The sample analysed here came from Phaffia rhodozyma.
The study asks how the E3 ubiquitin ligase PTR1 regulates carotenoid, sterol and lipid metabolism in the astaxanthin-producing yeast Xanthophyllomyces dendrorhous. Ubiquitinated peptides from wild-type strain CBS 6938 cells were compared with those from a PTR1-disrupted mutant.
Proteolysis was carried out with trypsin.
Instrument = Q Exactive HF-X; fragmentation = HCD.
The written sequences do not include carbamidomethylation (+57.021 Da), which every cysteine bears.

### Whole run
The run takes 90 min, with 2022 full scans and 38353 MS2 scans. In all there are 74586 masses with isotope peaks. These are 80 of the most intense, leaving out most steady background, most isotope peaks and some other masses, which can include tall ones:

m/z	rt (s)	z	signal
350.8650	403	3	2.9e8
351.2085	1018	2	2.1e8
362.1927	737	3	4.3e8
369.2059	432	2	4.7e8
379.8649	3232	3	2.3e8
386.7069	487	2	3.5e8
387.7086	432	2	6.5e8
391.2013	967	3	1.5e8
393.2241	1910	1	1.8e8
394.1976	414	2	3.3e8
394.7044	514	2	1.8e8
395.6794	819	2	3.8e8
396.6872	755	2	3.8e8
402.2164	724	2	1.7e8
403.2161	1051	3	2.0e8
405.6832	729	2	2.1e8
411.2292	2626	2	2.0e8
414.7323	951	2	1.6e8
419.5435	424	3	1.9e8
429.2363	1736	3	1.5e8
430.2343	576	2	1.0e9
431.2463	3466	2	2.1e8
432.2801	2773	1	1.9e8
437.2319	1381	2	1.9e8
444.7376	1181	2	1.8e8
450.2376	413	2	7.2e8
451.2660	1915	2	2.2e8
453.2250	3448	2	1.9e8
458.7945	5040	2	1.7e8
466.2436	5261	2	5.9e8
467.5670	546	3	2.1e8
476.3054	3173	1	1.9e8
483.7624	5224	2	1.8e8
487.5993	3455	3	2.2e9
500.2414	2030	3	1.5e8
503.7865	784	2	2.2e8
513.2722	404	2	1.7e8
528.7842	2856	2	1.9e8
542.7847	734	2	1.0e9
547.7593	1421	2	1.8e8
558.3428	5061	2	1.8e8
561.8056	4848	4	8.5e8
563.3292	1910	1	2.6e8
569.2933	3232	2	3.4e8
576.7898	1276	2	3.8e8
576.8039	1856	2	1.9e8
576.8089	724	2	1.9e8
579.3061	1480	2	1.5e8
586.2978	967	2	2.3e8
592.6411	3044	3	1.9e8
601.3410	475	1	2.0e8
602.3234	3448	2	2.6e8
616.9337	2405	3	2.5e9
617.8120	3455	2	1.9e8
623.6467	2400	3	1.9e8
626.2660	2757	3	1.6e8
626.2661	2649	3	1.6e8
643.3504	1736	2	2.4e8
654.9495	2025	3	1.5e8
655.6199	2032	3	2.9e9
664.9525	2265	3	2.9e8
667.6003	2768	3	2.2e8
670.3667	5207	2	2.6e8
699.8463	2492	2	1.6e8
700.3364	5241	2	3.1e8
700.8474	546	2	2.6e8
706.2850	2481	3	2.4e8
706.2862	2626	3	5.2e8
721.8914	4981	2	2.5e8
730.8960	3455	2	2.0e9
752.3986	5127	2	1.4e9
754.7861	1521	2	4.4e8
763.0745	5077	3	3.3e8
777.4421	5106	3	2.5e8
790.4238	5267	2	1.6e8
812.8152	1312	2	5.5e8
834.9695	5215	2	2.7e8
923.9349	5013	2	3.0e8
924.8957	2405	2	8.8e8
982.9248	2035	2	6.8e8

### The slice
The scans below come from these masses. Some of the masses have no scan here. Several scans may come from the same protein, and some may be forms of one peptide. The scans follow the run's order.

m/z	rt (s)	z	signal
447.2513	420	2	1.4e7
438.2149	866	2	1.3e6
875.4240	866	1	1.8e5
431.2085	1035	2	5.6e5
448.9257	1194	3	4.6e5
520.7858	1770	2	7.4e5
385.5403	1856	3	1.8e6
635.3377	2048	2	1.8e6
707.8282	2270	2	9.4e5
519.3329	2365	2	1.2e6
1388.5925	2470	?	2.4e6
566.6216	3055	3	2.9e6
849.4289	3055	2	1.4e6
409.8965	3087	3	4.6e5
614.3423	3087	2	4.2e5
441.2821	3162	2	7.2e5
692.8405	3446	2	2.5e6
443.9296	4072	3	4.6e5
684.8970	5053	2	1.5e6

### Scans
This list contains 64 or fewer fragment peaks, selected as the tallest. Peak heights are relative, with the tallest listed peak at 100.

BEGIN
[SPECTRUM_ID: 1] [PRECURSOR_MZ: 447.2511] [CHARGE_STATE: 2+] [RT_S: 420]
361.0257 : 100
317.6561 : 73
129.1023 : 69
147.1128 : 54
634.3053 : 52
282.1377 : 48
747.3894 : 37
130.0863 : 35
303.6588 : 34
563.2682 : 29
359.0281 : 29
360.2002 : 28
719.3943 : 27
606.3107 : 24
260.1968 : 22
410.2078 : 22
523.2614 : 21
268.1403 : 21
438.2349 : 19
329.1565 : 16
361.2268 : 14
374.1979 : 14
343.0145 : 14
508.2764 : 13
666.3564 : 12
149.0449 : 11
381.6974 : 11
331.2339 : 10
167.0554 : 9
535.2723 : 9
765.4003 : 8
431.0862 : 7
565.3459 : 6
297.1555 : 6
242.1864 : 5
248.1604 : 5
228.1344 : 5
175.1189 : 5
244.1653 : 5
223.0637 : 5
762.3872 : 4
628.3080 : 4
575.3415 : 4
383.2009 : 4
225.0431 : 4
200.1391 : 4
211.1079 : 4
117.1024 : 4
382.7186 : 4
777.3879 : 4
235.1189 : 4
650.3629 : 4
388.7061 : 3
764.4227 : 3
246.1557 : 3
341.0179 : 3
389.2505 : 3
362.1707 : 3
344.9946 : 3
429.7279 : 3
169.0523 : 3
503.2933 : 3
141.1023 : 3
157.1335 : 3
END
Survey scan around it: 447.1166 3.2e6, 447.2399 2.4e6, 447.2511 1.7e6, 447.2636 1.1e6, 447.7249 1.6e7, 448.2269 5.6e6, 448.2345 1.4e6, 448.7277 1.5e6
Peak annotations: 147.1128 y_1 +K, 260.1968 y_2 +L, 331.2339 y_3 +A, 565.3459 y_5 +PH, 361.2268 y_6^2 +R, 329.1565 b_3 +GDR, 563.2682 b_5 +PH, 282.1377 b_5^2, 634.3053 b_6 +A, 317.6561 b_6^2, 747.3894 b_7 +L, 374.1979 b_7^2, 129.1023 y_1-H2O, 130.0863 y_1-NH3, 242.1864 y_2-H2O, 535.2723 a_5, 606.3107 a_6, 719.3943 a_7, 235.1189 internal PH
Peptide matches: {"GDRPHALK": 0.99}
Source protein: Histone acetyltransferase SAGA, TRRAP/TRA1 component, PI-3 kinase superfamily (A0A0F7SLU9, Phaffia rhodozyma)

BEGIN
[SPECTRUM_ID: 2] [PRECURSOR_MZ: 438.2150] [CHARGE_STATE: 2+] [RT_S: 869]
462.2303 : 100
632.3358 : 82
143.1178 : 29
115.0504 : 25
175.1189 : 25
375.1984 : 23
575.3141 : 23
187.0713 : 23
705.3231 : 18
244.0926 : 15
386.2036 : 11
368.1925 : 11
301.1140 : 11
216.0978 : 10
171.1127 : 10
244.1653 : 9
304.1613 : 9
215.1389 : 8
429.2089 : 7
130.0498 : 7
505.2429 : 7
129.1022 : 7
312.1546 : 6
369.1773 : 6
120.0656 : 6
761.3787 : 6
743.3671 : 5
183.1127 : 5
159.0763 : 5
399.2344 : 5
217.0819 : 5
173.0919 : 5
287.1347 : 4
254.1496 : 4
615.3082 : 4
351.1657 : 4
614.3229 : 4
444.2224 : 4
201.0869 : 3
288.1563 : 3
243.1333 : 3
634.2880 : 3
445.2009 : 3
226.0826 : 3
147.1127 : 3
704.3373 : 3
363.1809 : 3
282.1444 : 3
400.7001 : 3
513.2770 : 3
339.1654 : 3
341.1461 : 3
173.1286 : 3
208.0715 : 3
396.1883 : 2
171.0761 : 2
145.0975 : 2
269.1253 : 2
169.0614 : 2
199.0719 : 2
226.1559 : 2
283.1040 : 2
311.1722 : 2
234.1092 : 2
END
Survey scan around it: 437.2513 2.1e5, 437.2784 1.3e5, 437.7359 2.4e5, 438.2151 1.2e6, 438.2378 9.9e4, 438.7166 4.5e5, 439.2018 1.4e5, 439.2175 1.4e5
Peak annotations: 175.1189 y_1 +R, 304.1613 y_2 +E, 375.1984 y_3 +A, 462.2303 y_4 +S, 575.3141 y_5 +L, 632.3358 y_6 +G, 761.3787 y_7 +E, 115.0504 b_2 +GG, 244.0926 b_3 +E, 301.1140 b_4 +G, 287.1347 y_2-NH3, 444.2224 y_4-H2O, 445.2009 y_4-NH3, 614.3229 y_6-H2O, 615.3082 y_6-NH3, 743.3671 y_7-H2O, 400.7001 y_8-H2O^2, 226.0826 b_3-H2O, 283.1040 b_4-H2O, 396.1883 b_5-H2O, 216.0978 a_3, 429.2089 precursor-H2O^2, 143.1178 internal GL-CO, 159.0763 internal SA, 169.0614 internal GE-H2O, 171.1127 internal GL, 173.0919 internal AE-CO, 187.0713 internal GE, 201.0869 internal AE
Peptide matches: {"GGEGLSAER": 0.99}
Source protein: Histone acetyltransferase SAGA, TRRAP/TRA1 component, PI-3 kinase superfamily (A0A0F7SLU9, Phaffia rhodozyma)

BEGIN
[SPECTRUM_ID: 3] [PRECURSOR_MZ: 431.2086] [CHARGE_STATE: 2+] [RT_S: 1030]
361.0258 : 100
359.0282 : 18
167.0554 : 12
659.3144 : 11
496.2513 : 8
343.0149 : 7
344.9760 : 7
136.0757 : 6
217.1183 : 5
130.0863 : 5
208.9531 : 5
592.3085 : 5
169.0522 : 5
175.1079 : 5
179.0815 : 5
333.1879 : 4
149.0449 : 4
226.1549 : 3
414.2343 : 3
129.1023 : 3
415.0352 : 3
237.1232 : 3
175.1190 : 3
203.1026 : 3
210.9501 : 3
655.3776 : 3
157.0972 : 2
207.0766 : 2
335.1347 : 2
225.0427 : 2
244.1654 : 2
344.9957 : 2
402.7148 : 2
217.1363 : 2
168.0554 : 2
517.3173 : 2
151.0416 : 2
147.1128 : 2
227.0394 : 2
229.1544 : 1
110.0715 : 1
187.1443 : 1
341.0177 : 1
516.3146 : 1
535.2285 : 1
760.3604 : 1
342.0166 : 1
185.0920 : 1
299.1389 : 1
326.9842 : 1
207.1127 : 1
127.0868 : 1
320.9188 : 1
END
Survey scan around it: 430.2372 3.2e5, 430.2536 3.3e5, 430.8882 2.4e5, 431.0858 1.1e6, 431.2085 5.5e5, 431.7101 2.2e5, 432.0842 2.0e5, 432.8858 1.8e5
Peak annotations: 175.1190 y_1 +R, 333.1879 y_3 +AS, 496.2513 y_4 +Y, 659.3144 y_5 +Y, 760.3604 y_6 +T, 203.1026 b_2 +TT, 185.0920 b_2-H2O, 175.1079 a_2, 136.0757 imm. Y
Peptide matches: {"TTYYASR": 0.90}
Source protein: Endoplasmic reticulum protein EP58, contains filamin rod domain and KDEL motif (A0A0F7SNH3, Phaffia rhodozyma)

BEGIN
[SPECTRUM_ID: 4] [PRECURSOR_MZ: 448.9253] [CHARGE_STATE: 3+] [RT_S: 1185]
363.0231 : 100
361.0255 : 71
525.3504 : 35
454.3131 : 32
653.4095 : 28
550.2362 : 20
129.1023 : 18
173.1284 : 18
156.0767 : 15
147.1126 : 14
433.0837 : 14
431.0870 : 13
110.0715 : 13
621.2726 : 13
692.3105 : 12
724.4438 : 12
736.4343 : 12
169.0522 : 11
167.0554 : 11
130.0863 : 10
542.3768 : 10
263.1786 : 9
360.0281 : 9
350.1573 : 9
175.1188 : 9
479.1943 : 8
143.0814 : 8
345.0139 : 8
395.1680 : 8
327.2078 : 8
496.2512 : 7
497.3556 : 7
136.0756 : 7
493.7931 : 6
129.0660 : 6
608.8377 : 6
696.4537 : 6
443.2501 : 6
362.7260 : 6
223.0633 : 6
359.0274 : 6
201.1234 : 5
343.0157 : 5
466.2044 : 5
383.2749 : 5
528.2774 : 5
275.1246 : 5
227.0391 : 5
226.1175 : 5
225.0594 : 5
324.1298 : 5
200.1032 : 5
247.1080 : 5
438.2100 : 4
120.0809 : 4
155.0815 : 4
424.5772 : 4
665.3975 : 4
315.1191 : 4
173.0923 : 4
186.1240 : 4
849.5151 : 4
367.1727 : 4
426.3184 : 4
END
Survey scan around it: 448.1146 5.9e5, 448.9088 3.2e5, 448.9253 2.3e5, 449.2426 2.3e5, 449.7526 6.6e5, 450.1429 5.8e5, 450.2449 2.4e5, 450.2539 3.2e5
Peak annotations: 147.1126 y_1 +K, 665.3975 y_4 +K[GG]YL, 736.4343 y_5 +A, 849.5151 y_6 +L, 493.7931 y_7^2 +H, 608.8377 y_9^2 +TE, 496.2512 b_4, 129.1023 y_1-H2O, 130.0863 y_1-NH3, 443.2501 precursor-NH3^3, 110.0715 imm. H, 136.0756 imm. Y
Peptide matches: {"KTEHLAK[GG]YLK": 0.90}
Source protein: Histone acetyltransferase SAGA, TRRAP/TRA1 component, PI-3 kinase superfamily (A0A0F7SLU9, Phaffia rhodozyma)
Probably co-isolated: RILAAQAAAEGHH, charge 3, m/z 448.91; its peaks: 156.0767 y_1, 350.1573 y_3, 383.2749 b_3, 454.3131 b_4, 525.3504 b_5, 550.2362 y_5, 621.2726 y_6, 653.4095 b_6, 692.3105 y_7, 724.4438 b_7

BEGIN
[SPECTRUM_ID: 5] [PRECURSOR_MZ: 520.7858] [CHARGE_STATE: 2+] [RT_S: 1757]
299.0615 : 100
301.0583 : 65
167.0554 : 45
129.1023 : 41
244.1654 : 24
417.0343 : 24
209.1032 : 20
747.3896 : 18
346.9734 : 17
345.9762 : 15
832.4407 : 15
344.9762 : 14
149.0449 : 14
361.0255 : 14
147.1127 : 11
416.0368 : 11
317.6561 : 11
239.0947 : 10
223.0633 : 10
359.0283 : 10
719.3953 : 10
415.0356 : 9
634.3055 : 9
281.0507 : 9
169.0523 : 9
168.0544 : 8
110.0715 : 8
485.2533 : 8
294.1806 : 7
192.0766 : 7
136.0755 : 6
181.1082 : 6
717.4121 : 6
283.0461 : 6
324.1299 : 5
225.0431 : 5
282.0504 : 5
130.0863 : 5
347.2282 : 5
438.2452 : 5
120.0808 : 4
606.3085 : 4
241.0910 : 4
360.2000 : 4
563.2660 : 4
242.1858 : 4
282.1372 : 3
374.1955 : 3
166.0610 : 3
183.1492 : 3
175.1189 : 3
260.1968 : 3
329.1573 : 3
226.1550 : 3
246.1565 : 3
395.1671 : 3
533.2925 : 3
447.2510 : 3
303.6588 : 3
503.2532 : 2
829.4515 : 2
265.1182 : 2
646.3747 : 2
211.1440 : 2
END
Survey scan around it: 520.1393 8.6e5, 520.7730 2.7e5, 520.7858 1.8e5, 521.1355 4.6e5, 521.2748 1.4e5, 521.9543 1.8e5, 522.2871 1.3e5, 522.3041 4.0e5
Peak annotations: 294.1806 y_2 +KF, 329.1573 b_3 +GDR, 563.2660 b_5 +PH, 282.1372 b_5^2, 634.3055 b_6 +A, 317.6561 b_6^2, 747.3896 b_7 +L, 374.1955 b_7^2, 438.2452 b_8^2 +K, 606.3085 a_6, 719.3953 a_7, 110.0715 imm. H, 120.0808 imm. F
Peptide matches: {"GDRPHALKF": 0.45}
Source protein: Histone acetyltransferase SAGA, TRRAP/TRA1 component, PI-3 kinase superfamily (A0A0F7SLU9, Phaffia rhodozyma), if the peptide is right

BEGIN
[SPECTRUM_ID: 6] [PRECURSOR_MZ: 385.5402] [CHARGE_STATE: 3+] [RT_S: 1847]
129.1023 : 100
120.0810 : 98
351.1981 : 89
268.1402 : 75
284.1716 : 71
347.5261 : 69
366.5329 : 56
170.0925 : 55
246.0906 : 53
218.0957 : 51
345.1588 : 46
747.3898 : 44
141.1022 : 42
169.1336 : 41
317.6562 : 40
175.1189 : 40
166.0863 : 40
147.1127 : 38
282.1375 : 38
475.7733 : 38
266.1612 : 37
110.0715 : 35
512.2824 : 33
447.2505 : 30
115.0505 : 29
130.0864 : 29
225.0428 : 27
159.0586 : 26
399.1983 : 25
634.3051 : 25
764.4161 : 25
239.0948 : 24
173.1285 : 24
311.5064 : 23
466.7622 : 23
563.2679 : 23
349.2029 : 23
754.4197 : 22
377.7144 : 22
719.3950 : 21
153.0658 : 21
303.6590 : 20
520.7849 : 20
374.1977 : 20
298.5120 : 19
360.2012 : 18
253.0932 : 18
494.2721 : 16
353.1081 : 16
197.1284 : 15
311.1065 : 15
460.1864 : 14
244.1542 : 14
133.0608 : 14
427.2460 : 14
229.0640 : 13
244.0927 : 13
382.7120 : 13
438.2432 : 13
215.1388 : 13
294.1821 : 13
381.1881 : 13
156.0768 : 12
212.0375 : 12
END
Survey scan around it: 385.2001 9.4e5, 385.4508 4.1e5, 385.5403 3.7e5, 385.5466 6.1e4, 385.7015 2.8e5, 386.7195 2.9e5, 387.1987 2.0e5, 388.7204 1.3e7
Relative to scan 1, the neutral mass is about 261.11 Da heavier. Shared peaks include scan 1's b_5, b_5^2, b_6, b_6^2, b_7 and b_7^2.
Peak annotations: 166.0863 y_1 +F, 366.5329 y_8^3, 563.2679 b_5, 282.1375 b_5^2, 634.3051 b_6 +A, 317.6562 b_6^2, 747.3898 b_7 +L, 374.1977 b_7^2, 156.0768 b_3-H2O^2, 719.3950 a_7, 110.0715 imm. H, 120.0810 imm. F
Peptide matches: {"GDRPHALK[GG]F": 0.90}
Source protein: Histone acetyltransferase SAGA, TRRAP/TRA1 component, PI-3 kinase superfamily (A0A0F7SLU9, Phaffia rhodozyma)

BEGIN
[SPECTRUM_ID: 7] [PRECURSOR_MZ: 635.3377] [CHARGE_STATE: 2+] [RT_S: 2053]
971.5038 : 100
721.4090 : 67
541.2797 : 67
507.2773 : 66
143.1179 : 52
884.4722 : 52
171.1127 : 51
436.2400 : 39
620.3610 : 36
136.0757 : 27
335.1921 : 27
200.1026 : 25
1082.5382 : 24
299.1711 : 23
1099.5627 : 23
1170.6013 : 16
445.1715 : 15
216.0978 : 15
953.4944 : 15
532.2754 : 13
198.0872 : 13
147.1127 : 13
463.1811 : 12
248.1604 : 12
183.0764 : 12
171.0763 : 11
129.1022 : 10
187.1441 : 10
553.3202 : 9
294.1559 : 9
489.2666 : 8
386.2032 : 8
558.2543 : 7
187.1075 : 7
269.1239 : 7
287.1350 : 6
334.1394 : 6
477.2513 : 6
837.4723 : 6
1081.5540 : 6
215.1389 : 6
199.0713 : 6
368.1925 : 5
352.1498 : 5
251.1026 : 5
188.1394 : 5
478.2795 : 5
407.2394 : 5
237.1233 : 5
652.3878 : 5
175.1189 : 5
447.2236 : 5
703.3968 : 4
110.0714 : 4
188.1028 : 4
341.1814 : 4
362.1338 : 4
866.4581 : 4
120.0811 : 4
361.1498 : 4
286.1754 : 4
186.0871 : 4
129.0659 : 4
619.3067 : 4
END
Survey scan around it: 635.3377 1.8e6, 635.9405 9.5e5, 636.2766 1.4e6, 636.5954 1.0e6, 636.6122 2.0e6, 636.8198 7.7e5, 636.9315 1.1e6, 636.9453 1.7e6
Peak annotations: 147.1127 y_1 +K, 248.1604 y_2 +T, 335.1921 y_3 +S, 436.2400 y_4 +T, 507.2773 y_5 +A, 620.3610 y_6 +I, 721.4090 y_7 +T, 884.4722 y_8 +Y, 971.5038 y_9 +S, 1099.5627 y_10 +Q, 1170.6013 y_11 +A, 171.1127 b_2 +VA, 299.1711 b_3 +Q, 386.2032 b_4 +S, 129.1022 y_1-H2O, 489.2666 y_5-H2O, 703.3968 y_7-H2O, 866.4581 y_8-H2O, 953.4944 y_9-H2O, 477.2513 y_9-H2O^2, 1081.5540 y_10-H2O, 1082.5382 y_10-NH3, 541.2797 y_10-H2O^2, 368.1925 b_4-H2O, 143.1179 a_2, 187.1441 internal TI-CO, 188.1028 internal QS-CO, 198.0872 internal QS-H2O, 200.1026 internal AQ, 215.1389 internal TI, 216.0978 internal QS, 251.1026 internal SY, 269.1239 internal AQS-H2O, 286.1754 internal TIA, 287.1350 internal AQS, 334.1394 internal SYT-H2O, 352.1498 internal SYT, 136.0757 imm. Y
Peptide matches: {"VAQSYTIATSTK": 0.99}
Source protein: Histone acetyltransferase SAGA, TRRAP/TRA1 component, PI-3 kinase superfamily (A0A0F7SLU9, Phaffia rhodozyma)

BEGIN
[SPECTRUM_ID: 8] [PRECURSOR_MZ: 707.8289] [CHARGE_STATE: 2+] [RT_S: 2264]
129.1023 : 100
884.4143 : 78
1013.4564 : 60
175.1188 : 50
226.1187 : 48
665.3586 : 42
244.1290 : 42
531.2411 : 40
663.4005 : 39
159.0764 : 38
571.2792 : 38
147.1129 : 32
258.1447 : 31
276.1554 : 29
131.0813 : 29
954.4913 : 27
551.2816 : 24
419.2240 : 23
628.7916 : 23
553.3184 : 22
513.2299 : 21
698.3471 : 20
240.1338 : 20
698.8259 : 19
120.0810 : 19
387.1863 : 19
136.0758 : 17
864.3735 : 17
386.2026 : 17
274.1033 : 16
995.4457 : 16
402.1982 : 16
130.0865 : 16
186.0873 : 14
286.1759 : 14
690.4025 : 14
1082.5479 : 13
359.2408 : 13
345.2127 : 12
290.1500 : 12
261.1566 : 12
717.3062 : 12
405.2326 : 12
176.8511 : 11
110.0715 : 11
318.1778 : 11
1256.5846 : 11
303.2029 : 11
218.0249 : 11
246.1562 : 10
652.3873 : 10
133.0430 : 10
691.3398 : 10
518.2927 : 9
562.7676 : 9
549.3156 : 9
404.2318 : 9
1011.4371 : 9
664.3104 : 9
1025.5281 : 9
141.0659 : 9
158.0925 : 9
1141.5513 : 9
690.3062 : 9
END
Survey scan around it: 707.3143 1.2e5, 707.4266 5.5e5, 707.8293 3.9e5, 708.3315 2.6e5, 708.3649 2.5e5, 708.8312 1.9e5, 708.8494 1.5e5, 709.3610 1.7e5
Peak annotations: 147.1129 y_1 +K, 276.1554 y_2 +E, 551.2816 y_4 +FQ, 698.3471 y_5 +F, 884.4143 y_7 +GE, 1013.4564 y_8 +E, 1141.5513 y_9 +K, 571.2792 y_9^2, 1256.5846 y_10 +D, 628.7916 y_10^2, 664.3104 y_11^2 +A, 159.0764 b_2 +SA, 274.1033 b_3 +D, 402.1982 b_4 +K, 531.2411 b_5 +E, 717.3062 b_7 +GE, 864.3735 b_8 +F, 1011.4371 b_9 +F, 129.1023 y_1-H2O, 130.0865 y_1-NH3, 258.1447 y_2-H2O, 386.2026 y_3-H2O, 387.1863 y_3-NH3, 995.4457 y_8-H2O, 562.7676 y_9-NH3^2, 141.0659 b_2-H2O, 513.2299 b_5-H2O, 131.0813 a_2, 698.8259 precursor-H2O^2, 244.1290 internal DK, 120.0810 imm. F
Peptide matches: {"SADKEGEFFQEK": 0.99}
Source protein: Histone acetyltransferase SAGA, TRRAP/TRA1 component, PI-3 kinase superfamily (A0A0F7SLU9, Phaffia rhodozyma)

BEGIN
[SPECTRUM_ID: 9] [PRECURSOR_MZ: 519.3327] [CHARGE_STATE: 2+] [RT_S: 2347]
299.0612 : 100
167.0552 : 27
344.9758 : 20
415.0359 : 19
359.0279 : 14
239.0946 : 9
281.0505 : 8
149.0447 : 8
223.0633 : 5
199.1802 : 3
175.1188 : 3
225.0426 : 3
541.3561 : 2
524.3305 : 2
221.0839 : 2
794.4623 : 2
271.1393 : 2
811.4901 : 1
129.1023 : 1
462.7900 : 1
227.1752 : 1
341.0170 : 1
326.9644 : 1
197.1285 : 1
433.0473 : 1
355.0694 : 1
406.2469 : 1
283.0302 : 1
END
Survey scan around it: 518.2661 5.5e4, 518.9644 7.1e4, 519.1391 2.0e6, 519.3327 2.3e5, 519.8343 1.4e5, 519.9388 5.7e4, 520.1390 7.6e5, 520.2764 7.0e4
Peak annotations: 175.1188 y_1 +R, 541.3561 y_4 +PLR, 811.4901 y_7 +NGV, 406.2469 y_7^2, 462.7900 y_8^2 +I, 227.1752 b_2 +LI, 524.3305 y_4-NH3, 794.4623 y_7-NH3, 199.1802 a_2
Peptide matches: {"LINGVPLRR": 0.85}
Source protein: Histone acetyltransferase SAGA, TRRAP/TRA1 component, PI-3 kinase superfamily (A0A0F7SLU9, Phaffia rhodozyma)

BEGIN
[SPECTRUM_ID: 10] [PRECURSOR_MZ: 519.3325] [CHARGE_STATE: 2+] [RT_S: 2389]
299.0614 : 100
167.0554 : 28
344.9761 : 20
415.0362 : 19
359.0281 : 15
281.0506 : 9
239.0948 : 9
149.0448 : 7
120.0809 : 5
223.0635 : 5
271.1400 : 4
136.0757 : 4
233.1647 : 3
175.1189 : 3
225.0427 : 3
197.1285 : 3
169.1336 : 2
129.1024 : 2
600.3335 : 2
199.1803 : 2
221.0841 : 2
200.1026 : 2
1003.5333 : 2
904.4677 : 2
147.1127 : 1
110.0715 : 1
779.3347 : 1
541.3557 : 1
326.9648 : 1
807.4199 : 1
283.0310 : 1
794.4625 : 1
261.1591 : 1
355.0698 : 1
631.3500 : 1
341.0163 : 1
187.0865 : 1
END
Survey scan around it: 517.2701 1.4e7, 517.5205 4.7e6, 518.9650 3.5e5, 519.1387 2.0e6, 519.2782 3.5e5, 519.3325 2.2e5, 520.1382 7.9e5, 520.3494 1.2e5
Peak annotations: 175.1189 y_1 +R, 541.3557 y_4 +PLR, 794.4625 y_7-NH3, 199.1803 a_2
Peptide matches: {"LINGVPLRR": 0.50}
Source protein: Histone acetyltransferase SAGA, TRRAP/TRA1 component, PI-3 kinase superfamily (A0A0F7SLU9, Phaffia rhodozyma), if the peptide is right

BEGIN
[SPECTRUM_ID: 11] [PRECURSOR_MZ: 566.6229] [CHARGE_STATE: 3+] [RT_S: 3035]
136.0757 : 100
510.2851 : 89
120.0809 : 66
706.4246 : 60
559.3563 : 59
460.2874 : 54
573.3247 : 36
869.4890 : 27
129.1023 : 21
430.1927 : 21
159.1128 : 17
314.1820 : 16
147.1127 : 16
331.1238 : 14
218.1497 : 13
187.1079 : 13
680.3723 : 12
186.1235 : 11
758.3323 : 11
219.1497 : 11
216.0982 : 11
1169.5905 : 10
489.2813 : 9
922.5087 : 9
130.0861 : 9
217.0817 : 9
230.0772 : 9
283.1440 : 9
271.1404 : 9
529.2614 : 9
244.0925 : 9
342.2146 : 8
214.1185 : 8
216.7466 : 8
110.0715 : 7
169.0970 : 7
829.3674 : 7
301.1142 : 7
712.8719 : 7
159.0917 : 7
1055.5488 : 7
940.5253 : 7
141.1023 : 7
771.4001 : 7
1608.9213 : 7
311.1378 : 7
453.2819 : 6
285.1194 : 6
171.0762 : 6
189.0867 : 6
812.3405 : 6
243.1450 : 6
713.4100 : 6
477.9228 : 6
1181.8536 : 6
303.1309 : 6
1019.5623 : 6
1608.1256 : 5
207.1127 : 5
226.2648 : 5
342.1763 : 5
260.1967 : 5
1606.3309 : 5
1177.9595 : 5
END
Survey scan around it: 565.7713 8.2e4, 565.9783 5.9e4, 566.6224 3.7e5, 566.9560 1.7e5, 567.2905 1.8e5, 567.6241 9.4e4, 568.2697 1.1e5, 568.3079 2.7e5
Peak annotations: 147.1127 y_1 +K, 218.1497 y_2 +A, 460.2874 y_3 +K[GG], 559.3563 y_4 +V, 706.4246 y_5 +F, 869.4890 y_6 +Y, 940.5253 y_7 +A, 1055.5488 y_8 +D, 1169.5905 y_9 +N, 187.1079 b_2 +VS, 430.1927 b_4 +EN, 529.2614 b_5 +V, 758.3323 b_7 +ND, 829.3674 b_8 +A, 129.1023 y_1-H2O, 130.0861 y_1-NH3, 169.0970 b_2-H2O, 812.3405 b_8-NH3, 159.1128 a_2, 186.1235 internal NV-CO, 189.0867 internal SE-CO, 214.1185 internal NV, 216.0982 internal EN-CO, 217.0817 internal SE, 230.0772 internal ND, 244.0925 internal EN, 283.1440 internal YF-CO, 301.1142 internal NDA, 311.1378 internal YF, 314.1820 internal K[GG]A, 331.1238 internal SEN, 342.2146 internal VK[GG], 489.2813 internal FVK[GG], 120.0809 imm. F, 136.0757 imm. Y
Peptide matches: {"VSENVNDAYFVK[GG]AK": 0.99}
Source protein: Histone acetyltransferase SAGA, TRRAP/TRA1 component, PI-3 kinase superfamily (A0A0F7SLU9, Phaffia rhodozyma)

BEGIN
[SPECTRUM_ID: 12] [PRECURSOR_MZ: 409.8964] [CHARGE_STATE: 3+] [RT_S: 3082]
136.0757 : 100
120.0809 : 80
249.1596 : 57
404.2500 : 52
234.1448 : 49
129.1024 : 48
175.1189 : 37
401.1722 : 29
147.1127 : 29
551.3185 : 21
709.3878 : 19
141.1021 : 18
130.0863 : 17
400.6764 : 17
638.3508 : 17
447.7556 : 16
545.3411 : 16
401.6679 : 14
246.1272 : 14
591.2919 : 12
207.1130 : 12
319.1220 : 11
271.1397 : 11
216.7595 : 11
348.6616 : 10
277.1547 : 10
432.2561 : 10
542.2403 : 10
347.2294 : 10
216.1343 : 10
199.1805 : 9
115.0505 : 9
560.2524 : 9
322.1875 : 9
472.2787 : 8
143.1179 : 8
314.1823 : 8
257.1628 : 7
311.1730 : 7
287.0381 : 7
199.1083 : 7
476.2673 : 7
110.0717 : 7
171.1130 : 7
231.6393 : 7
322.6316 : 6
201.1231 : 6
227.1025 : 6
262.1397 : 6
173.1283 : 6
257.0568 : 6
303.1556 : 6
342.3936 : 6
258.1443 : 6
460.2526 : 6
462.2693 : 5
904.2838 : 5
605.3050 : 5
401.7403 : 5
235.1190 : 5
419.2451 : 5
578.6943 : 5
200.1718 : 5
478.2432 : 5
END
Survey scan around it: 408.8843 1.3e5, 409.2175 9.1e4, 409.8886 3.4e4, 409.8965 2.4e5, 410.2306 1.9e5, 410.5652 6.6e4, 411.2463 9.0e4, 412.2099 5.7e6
Peak annotations: 147.1127 y_1 +K, 234.1448 y_2 +S, 347.2294 y_3 +L, 404.2500 y_4 +G, 551.3185 y_5 +F, 638.3508 y_6 +S, 709.3878 y_7 +A, 476.2673 y_8^2 +K[GG], 277.1547 b_2 +YL, 129.1024 y_1-H2O, 130.0863 y_1-NH3, 216.1343 y_2-H2O, 249.1596 a_2, 143.1179 internal GL-CO, 171.1130 internal GL, 173.1283 internal LS-CO, 201.1231 internal LS, 258.1443 internal GLS, 314.1823 internal K[GG]A, 120.0809 imm. F, 136.0757 imm. Y
Peptide matches: {"YLK[GG]ASFGLSK": 0.99}
Source protein: Histone acetyltransferase SAGA, TRRAP/TRA1 component, PI-3 kinase superfamily (A0A0F7SLU9, Phaffia rhodozyma)

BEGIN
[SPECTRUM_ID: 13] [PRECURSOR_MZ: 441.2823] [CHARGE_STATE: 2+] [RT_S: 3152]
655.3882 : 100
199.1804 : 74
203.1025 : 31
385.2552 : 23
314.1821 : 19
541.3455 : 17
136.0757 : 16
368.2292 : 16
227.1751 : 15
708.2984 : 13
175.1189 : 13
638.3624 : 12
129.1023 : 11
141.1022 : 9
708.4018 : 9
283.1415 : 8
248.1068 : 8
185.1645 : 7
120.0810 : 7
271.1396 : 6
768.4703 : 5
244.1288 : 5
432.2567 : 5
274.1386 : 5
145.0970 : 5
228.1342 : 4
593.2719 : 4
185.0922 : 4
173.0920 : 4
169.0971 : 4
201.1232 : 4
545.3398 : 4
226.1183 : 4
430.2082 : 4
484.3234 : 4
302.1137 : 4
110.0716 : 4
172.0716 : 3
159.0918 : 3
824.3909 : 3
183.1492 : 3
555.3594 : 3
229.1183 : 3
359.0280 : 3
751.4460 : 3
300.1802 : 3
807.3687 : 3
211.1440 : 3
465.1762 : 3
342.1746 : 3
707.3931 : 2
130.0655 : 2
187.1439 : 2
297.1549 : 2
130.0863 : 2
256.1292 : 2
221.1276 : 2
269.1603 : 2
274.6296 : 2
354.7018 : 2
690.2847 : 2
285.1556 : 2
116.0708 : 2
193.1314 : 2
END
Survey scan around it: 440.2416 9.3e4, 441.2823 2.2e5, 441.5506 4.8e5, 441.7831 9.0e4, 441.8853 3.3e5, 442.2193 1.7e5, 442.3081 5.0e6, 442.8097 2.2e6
Against scan 9, this peptide measures about 156.10 Da lighter. Recurring here: scan 9's b_2 and y_1. Moved by the same mass: that scan's y_4 to 385.2552 (y_3 here), y_7 to 655.3882 (y_6 here).
Peak annotations: 175.1189 y_1 +R, 385.2552 y_3 +PL, 484.3234 y_4 +V, 541.3455 y_5 +G, 655.3882 y_6 +N, 768.4703 y_7 +I, 227.1751 b_2 +LI, 368.2292 y_3-NH3, 638.3624 y_6-NH3, 751.4460 y_7-NH3, 199.1804 a_2, 172.0716 internal NG, 183.1492 internal PL-CO, 211.1440 internal PL, 228.1342 internal IN, 271.1396 internal NGV, 285.1556 internal ING
Peptide matches: {"LINGVPLR": 0.99}
Source protein: Histone acetyltransferase SAGA, TRRAP/TRA1 component, PI-3 kinase superfamily (A0A0F7SLU9, Phaffia rhodozyma)

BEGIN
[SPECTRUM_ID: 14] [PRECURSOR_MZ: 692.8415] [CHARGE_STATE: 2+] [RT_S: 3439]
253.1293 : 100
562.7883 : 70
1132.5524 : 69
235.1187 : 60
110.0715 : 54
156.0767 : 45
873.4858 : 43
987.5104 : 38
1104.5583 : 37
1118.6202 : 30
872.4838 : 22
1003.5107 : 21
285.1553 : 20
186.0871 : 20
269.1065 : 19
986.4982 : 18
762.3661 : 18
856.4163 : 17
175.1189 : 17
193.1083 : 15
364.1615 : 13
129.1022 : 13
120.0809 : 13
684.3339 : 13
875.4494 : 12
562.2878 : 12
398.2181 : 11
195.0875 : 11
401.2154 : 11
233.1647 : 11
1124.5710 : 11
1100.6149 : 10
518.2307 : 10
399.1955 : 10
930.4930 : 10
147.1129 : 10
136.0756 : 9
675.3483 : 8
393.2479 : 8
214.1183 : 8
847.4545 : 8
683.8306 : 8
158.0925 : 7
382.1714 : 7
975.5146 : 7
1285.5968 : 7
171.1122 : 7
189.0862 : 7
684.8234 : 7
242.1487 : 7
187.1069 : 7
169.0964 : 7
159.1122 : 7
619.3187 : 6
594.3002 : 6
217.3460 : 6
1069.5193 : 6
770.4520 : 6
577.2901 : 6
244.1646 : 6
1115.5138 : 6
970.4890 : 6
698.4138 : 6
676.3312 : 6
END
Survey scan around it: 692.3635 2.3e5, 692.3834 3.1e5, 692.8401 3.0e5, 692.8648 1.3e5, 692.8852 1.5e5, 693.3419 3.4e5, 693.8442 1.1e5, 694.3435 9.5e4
Against scan 11, this peptide measures about 313.18 Da lighter. Shared peaks include scan 11's b_2 and y_1. Moved by the same mass: scan 11's y_5 to 393.2479 (y_3 here), y_9 to 856.4163 (y_7 here).
Peak annotations: 147.1129 y_1 +K, 393.2479 y_3 +FV, 856.4163 y_7, 1069.5193 y_9 +NV, 1285.5968 y_11 +SE, 187.1069 b_2 +VS, 129.1022 y_1-H2O, 169.0964 b_2-H2O, 159.1122 a_2, 683.8306 precursor-H2O^2, 120.0809 imm. F, 136.0756 imm. Y, 684.3339 precursor-H2O^2 isotope
Peptide matches: {"VSENVNDAYFVK": 0.90}
Source protein: Histone acetyltransferase SAGA, TRRAP/TRA1 component, PI-3 kinase superfamily (A0A0F7SLU9, Phaffia rhodozyma)
Probably co-isolated: NAVNIPVVASSGAGK, charge 2, m/z 692.38; its peaks: 186.0871 b_2, 285.1553 b_3, 399.1955 b_4, 577.2901 y_7, 872.4838 y_10

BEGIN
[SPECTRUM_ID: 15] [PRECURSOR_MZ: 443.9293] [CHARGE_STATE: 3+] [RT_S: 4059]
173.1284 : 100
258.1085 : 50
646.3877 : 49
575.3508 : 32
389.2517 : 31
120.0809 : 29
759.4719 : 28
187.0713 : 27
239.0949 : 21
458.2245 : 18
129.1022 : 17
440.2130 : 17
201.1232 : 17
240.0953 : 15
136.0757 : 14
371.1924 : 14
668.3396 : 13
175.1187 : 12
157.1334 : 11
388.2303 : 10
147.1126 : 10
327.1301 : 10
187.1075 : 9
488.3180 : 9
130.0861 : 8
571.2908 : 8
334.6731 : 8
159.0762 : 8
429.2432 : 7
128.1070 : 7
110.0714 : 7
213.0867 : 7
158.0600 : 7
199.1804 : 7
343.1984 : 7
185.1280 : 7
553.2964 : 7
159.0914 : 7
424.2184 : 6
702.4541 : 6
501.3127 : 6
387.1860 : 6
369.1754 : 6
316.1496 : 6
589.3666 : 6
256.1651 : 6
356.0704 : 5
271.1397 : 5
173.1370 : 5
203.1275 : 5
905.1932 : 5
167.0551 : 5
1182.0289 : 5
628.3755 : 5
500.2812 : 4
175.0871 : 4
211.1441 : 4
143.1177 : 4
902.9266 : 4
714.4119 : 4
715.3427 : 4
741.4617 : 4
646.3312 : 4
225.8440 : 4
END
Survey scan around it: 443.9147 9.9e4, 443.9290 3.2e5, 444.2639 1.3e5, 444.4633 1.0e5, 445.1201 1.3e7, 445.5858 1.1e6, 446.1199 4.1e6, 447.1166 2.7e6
Peak annotations: 147.1126 y_1 +K, 389.2517 y_2 +K[GG], 488.3180 y_3 +V, 575.3508 y_4 +S, 646.3877 y_5 +A, 759.4719 y_6 +I, 201.1232 b_2 +SI, 316.1496 b_3 +D, 387.1860 b_4 +A, 458.2245 b_5 +A, 129.1022 y_1-H2O, 130.0861 y_1-NH3, 628.3755 y_5-H2O, 741.4617 y_6-H2O, 369.1754 b_4-H2O, 440.2130 b_5-H2O, 553.2964 b_6-H2O, 173.1284 a_2, 157.1334 internal AI-CO, 159.0762 internal AS, 185.1280 internal AI, 187.0713 internal DA, 187.1075 internal SV, 256.1651 internal AAI, 258.1085 internal DAA, 371.1924 internal IDAA, 429.2432 internal SVK[GG], 500.2812 internal ASVK[GG]
Peptide matches: {"SIDAAIIASVK[GG]K": 0.99}
Source protein: Histone acetyltransferase SAGA, TRRAP/TRA1 component, PI-3 kinase superfamily (A0A0F7SLU9, Phaffia rhodozyma)

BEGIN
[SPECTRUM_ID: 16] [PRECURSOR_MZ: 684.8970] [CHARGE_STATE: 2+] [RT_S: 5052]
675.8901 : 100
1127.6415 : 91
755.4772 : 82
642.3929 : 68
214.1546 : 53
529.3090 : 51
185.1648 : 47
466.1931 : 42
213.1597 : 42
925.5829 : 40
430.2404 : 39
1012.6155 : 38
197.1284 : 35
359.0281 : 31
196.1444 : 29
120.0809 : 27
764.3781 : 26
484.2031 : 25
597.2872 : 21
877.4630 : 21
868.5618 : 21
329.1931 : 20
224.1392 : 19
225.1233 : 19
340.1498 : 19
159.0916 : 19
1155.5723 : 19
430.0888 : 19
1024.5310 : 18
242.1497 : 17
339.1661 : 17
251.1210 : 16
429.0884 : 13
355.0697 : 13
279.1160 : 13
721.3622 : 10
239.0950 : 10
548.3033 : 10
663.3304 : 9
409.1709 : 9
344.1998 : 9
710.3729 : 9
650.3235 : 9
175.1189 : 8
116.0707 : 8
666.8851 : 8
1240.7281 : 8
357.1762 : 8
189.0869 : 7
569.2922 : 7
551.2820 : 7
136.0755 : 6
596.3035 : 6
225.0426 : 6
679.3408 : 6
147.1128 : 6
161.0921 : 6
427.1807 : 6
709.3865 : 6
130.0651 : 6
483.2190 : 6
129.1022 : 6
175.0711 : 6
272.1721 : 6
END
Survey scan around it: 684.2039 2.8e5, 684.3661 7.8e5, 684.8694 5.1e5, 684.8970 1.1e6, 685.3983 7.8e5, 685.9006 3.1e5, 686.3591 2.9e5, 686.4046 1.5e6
Peak annotations: 175.1189 y_1 +R, 272.1721 y_2 +P, 329.1931 y_3 +G, 430.2404 y_4 +T, 529.3090 y_5 +V, 642.3929 y_6 +L, 755.4772 y_7 +L, 868.5618 y_8 +L, 925.5829 y_9 +G, 1012.6155 y_10 +S, 1127.6415 y_11 +D, 1240.7281 y_12 +L, 242.1497 b_2 +QL, 357.1762 b_3 +D, 224.1392 b_2-H2O, 225.1233 b_2-NH3, 339.1661 b_3-H2O, 340.1498 b_3-NH3, 427.1807 b_4-NH3, 483.2190 b_5-H2O, 484.2031 b_5-NH3, 596.3035 b_6-H2O, 597.2872 b_6-NH3, 709.3865 b_7-H2O, 710.3729 b_7-NH3, 214.1546 a_2, 675.8901 precursor-H2O^2
Peptide matches: {"QLDSGLLLVTGPR": 0.99}
Source protein: Histone acetyltransferase SAGA, TRRAP/TRA1 component, PI-3 kinase superfamily (A0A0F7SLU9, Phaffia rhodozyma)
Probably co-isolated: LVMFLTDSSNIK, charge 2, m/z 684.37; its peaks: 147.1128 y_1, 213.1597 b_2, 344.1998 b_3, 548.3033 y_5, 663.3304 y_6, 764.3781 y_7, 877.4630 y_8, 1024.5310 y_9, 1155.5723 y_10

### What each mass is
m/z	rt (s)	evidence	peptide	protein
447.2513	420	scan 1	GDRPHALK	Histone acetyltransferase SAGA, TRRAP/TRA1 component, PI-3 kinase superfamily (A0A0F7SLU9)
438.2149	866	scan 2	GGEGLSAER	Histone acetyltransferase SAGA, TRRAP/TRA1 component, PI-3 kinase superfamily (A0A0F7SLU9)
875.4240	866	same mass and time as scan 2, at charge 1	GGEGLSAER	Histone acetyltransferase SAGA, TRRAP/TRA1 component, PI-3 kinase superfamily (A0A0F7SLU9)
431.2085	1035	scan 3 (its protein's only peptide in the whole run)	TTYYASR	Endoplasmic reticulum protein EP58, contains filamin rod domain and KDEL motif (A0A0F7SNH3) (rests on one peptide)
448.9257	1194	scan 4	KTEHLAK[GG]YLK	Histone acetyltransferase SAGA, TRRAP/TRA1 component, PI-3 kinase superfamily (A0A0F7SLU9)
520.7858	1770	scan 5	GDRPHALKF (only a guess)	Histone acetyltransferase SAGA, TRRAP/TRA1 component, PI-3 kinase superfamily (A0A0F7SLU9), if the peptide is right
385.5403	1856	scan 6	GDRPHALK[GG]F	Histone acetyltransferase SAGA, TRRAP/TRA1 component, PI-3 kinase superfamily (A0A0F7SLU9)
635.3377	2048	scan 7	VAQSYTIATSTK	Histone acetyltransferase SAGA, TRRAP/TRA1 component, PI-3 kinase superfamily (A0A0F7SLU9)
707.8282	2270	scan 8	SADKEGEFFQEK	Histone acetyltransferase SAGA, TRRAP/TRA1 component, PI-3 kinase superfamily (A0A0F7SLU9)
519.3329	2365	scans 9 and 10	LINGVPLRR	Histone acetyltransferase SAGA, TRRAP/TRA1 component, PI-3 kinase superfamily (A0A0F7SLU9)
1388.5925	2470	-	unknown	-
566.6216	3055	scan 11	VSENVNDAYFVK[GG]AK	Histone acetyltransferase SAGA, TRRAP/TRA1 component, PI-3 kinase superfamily (A0A0F7SLU9)
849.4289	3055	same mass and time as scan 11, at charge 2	VSENVNDAYFVK[GG]AK	Histone acetyltransferase SAGA, TRRAP/TRA1 component, PI-3 kinase superfamily (A0A0F7SLU9)
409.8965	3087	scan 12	YLK[GG]ASFGLSK	Histone acetyltransferase SAGA, TRRAP/TRA1 component, PI-3 kinase superfamily (A0A0F7SLU9)
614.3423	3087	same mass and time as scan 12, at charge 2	YLK[GG]ASFGLSK	Histone acetyltransferase SAGA, TRRAP/TRA1 component, PI-3 kinase superfamily (A0A0F7SLU9)
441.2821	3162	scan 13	LINGVPLR	Histone acetyltransferase SAGA, TRRAP/TRA1 component, PI-3 kinase superfamily (A0A0F7SLU9)
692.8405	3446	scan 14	VSENVNDAYFVK	Histone acetyltransferase SAGA, TRRAP/TRA1 component, PI-3 kinase superfamily (A0A0F7SLU9)
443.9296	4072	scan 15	SIDAAIIASVK[GG]K	Histone acetyltransferase SAGA, TRRAP/TRA1 component, PI-3 kinase superfamily (A0A0F7SLU9)
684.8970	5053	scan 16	QLDSGLLLVTGPR	Histone acetyltransferase SAGA, TRRAP/TRA1 component, PI-3 kinase superfamily (A0A0F7SLU9)

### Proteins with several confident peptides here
- Scans 1, 2, 4, 6, 7, 8, 9, 11, 12, 13, 14, 15 and 16: 13 peptides of Histone acetyltransferase SAGA, TRRAP/TRA1 component, PI-3 kinase superfamily (A0A0F7SLU9, Phaffia rhodozyma). These scans cover residues 3885-3918, 3926-3939, 3943-3954, 3957-3965 and 3971-4007 of its 4007 residues. Scans 5 and 10 may belong here too.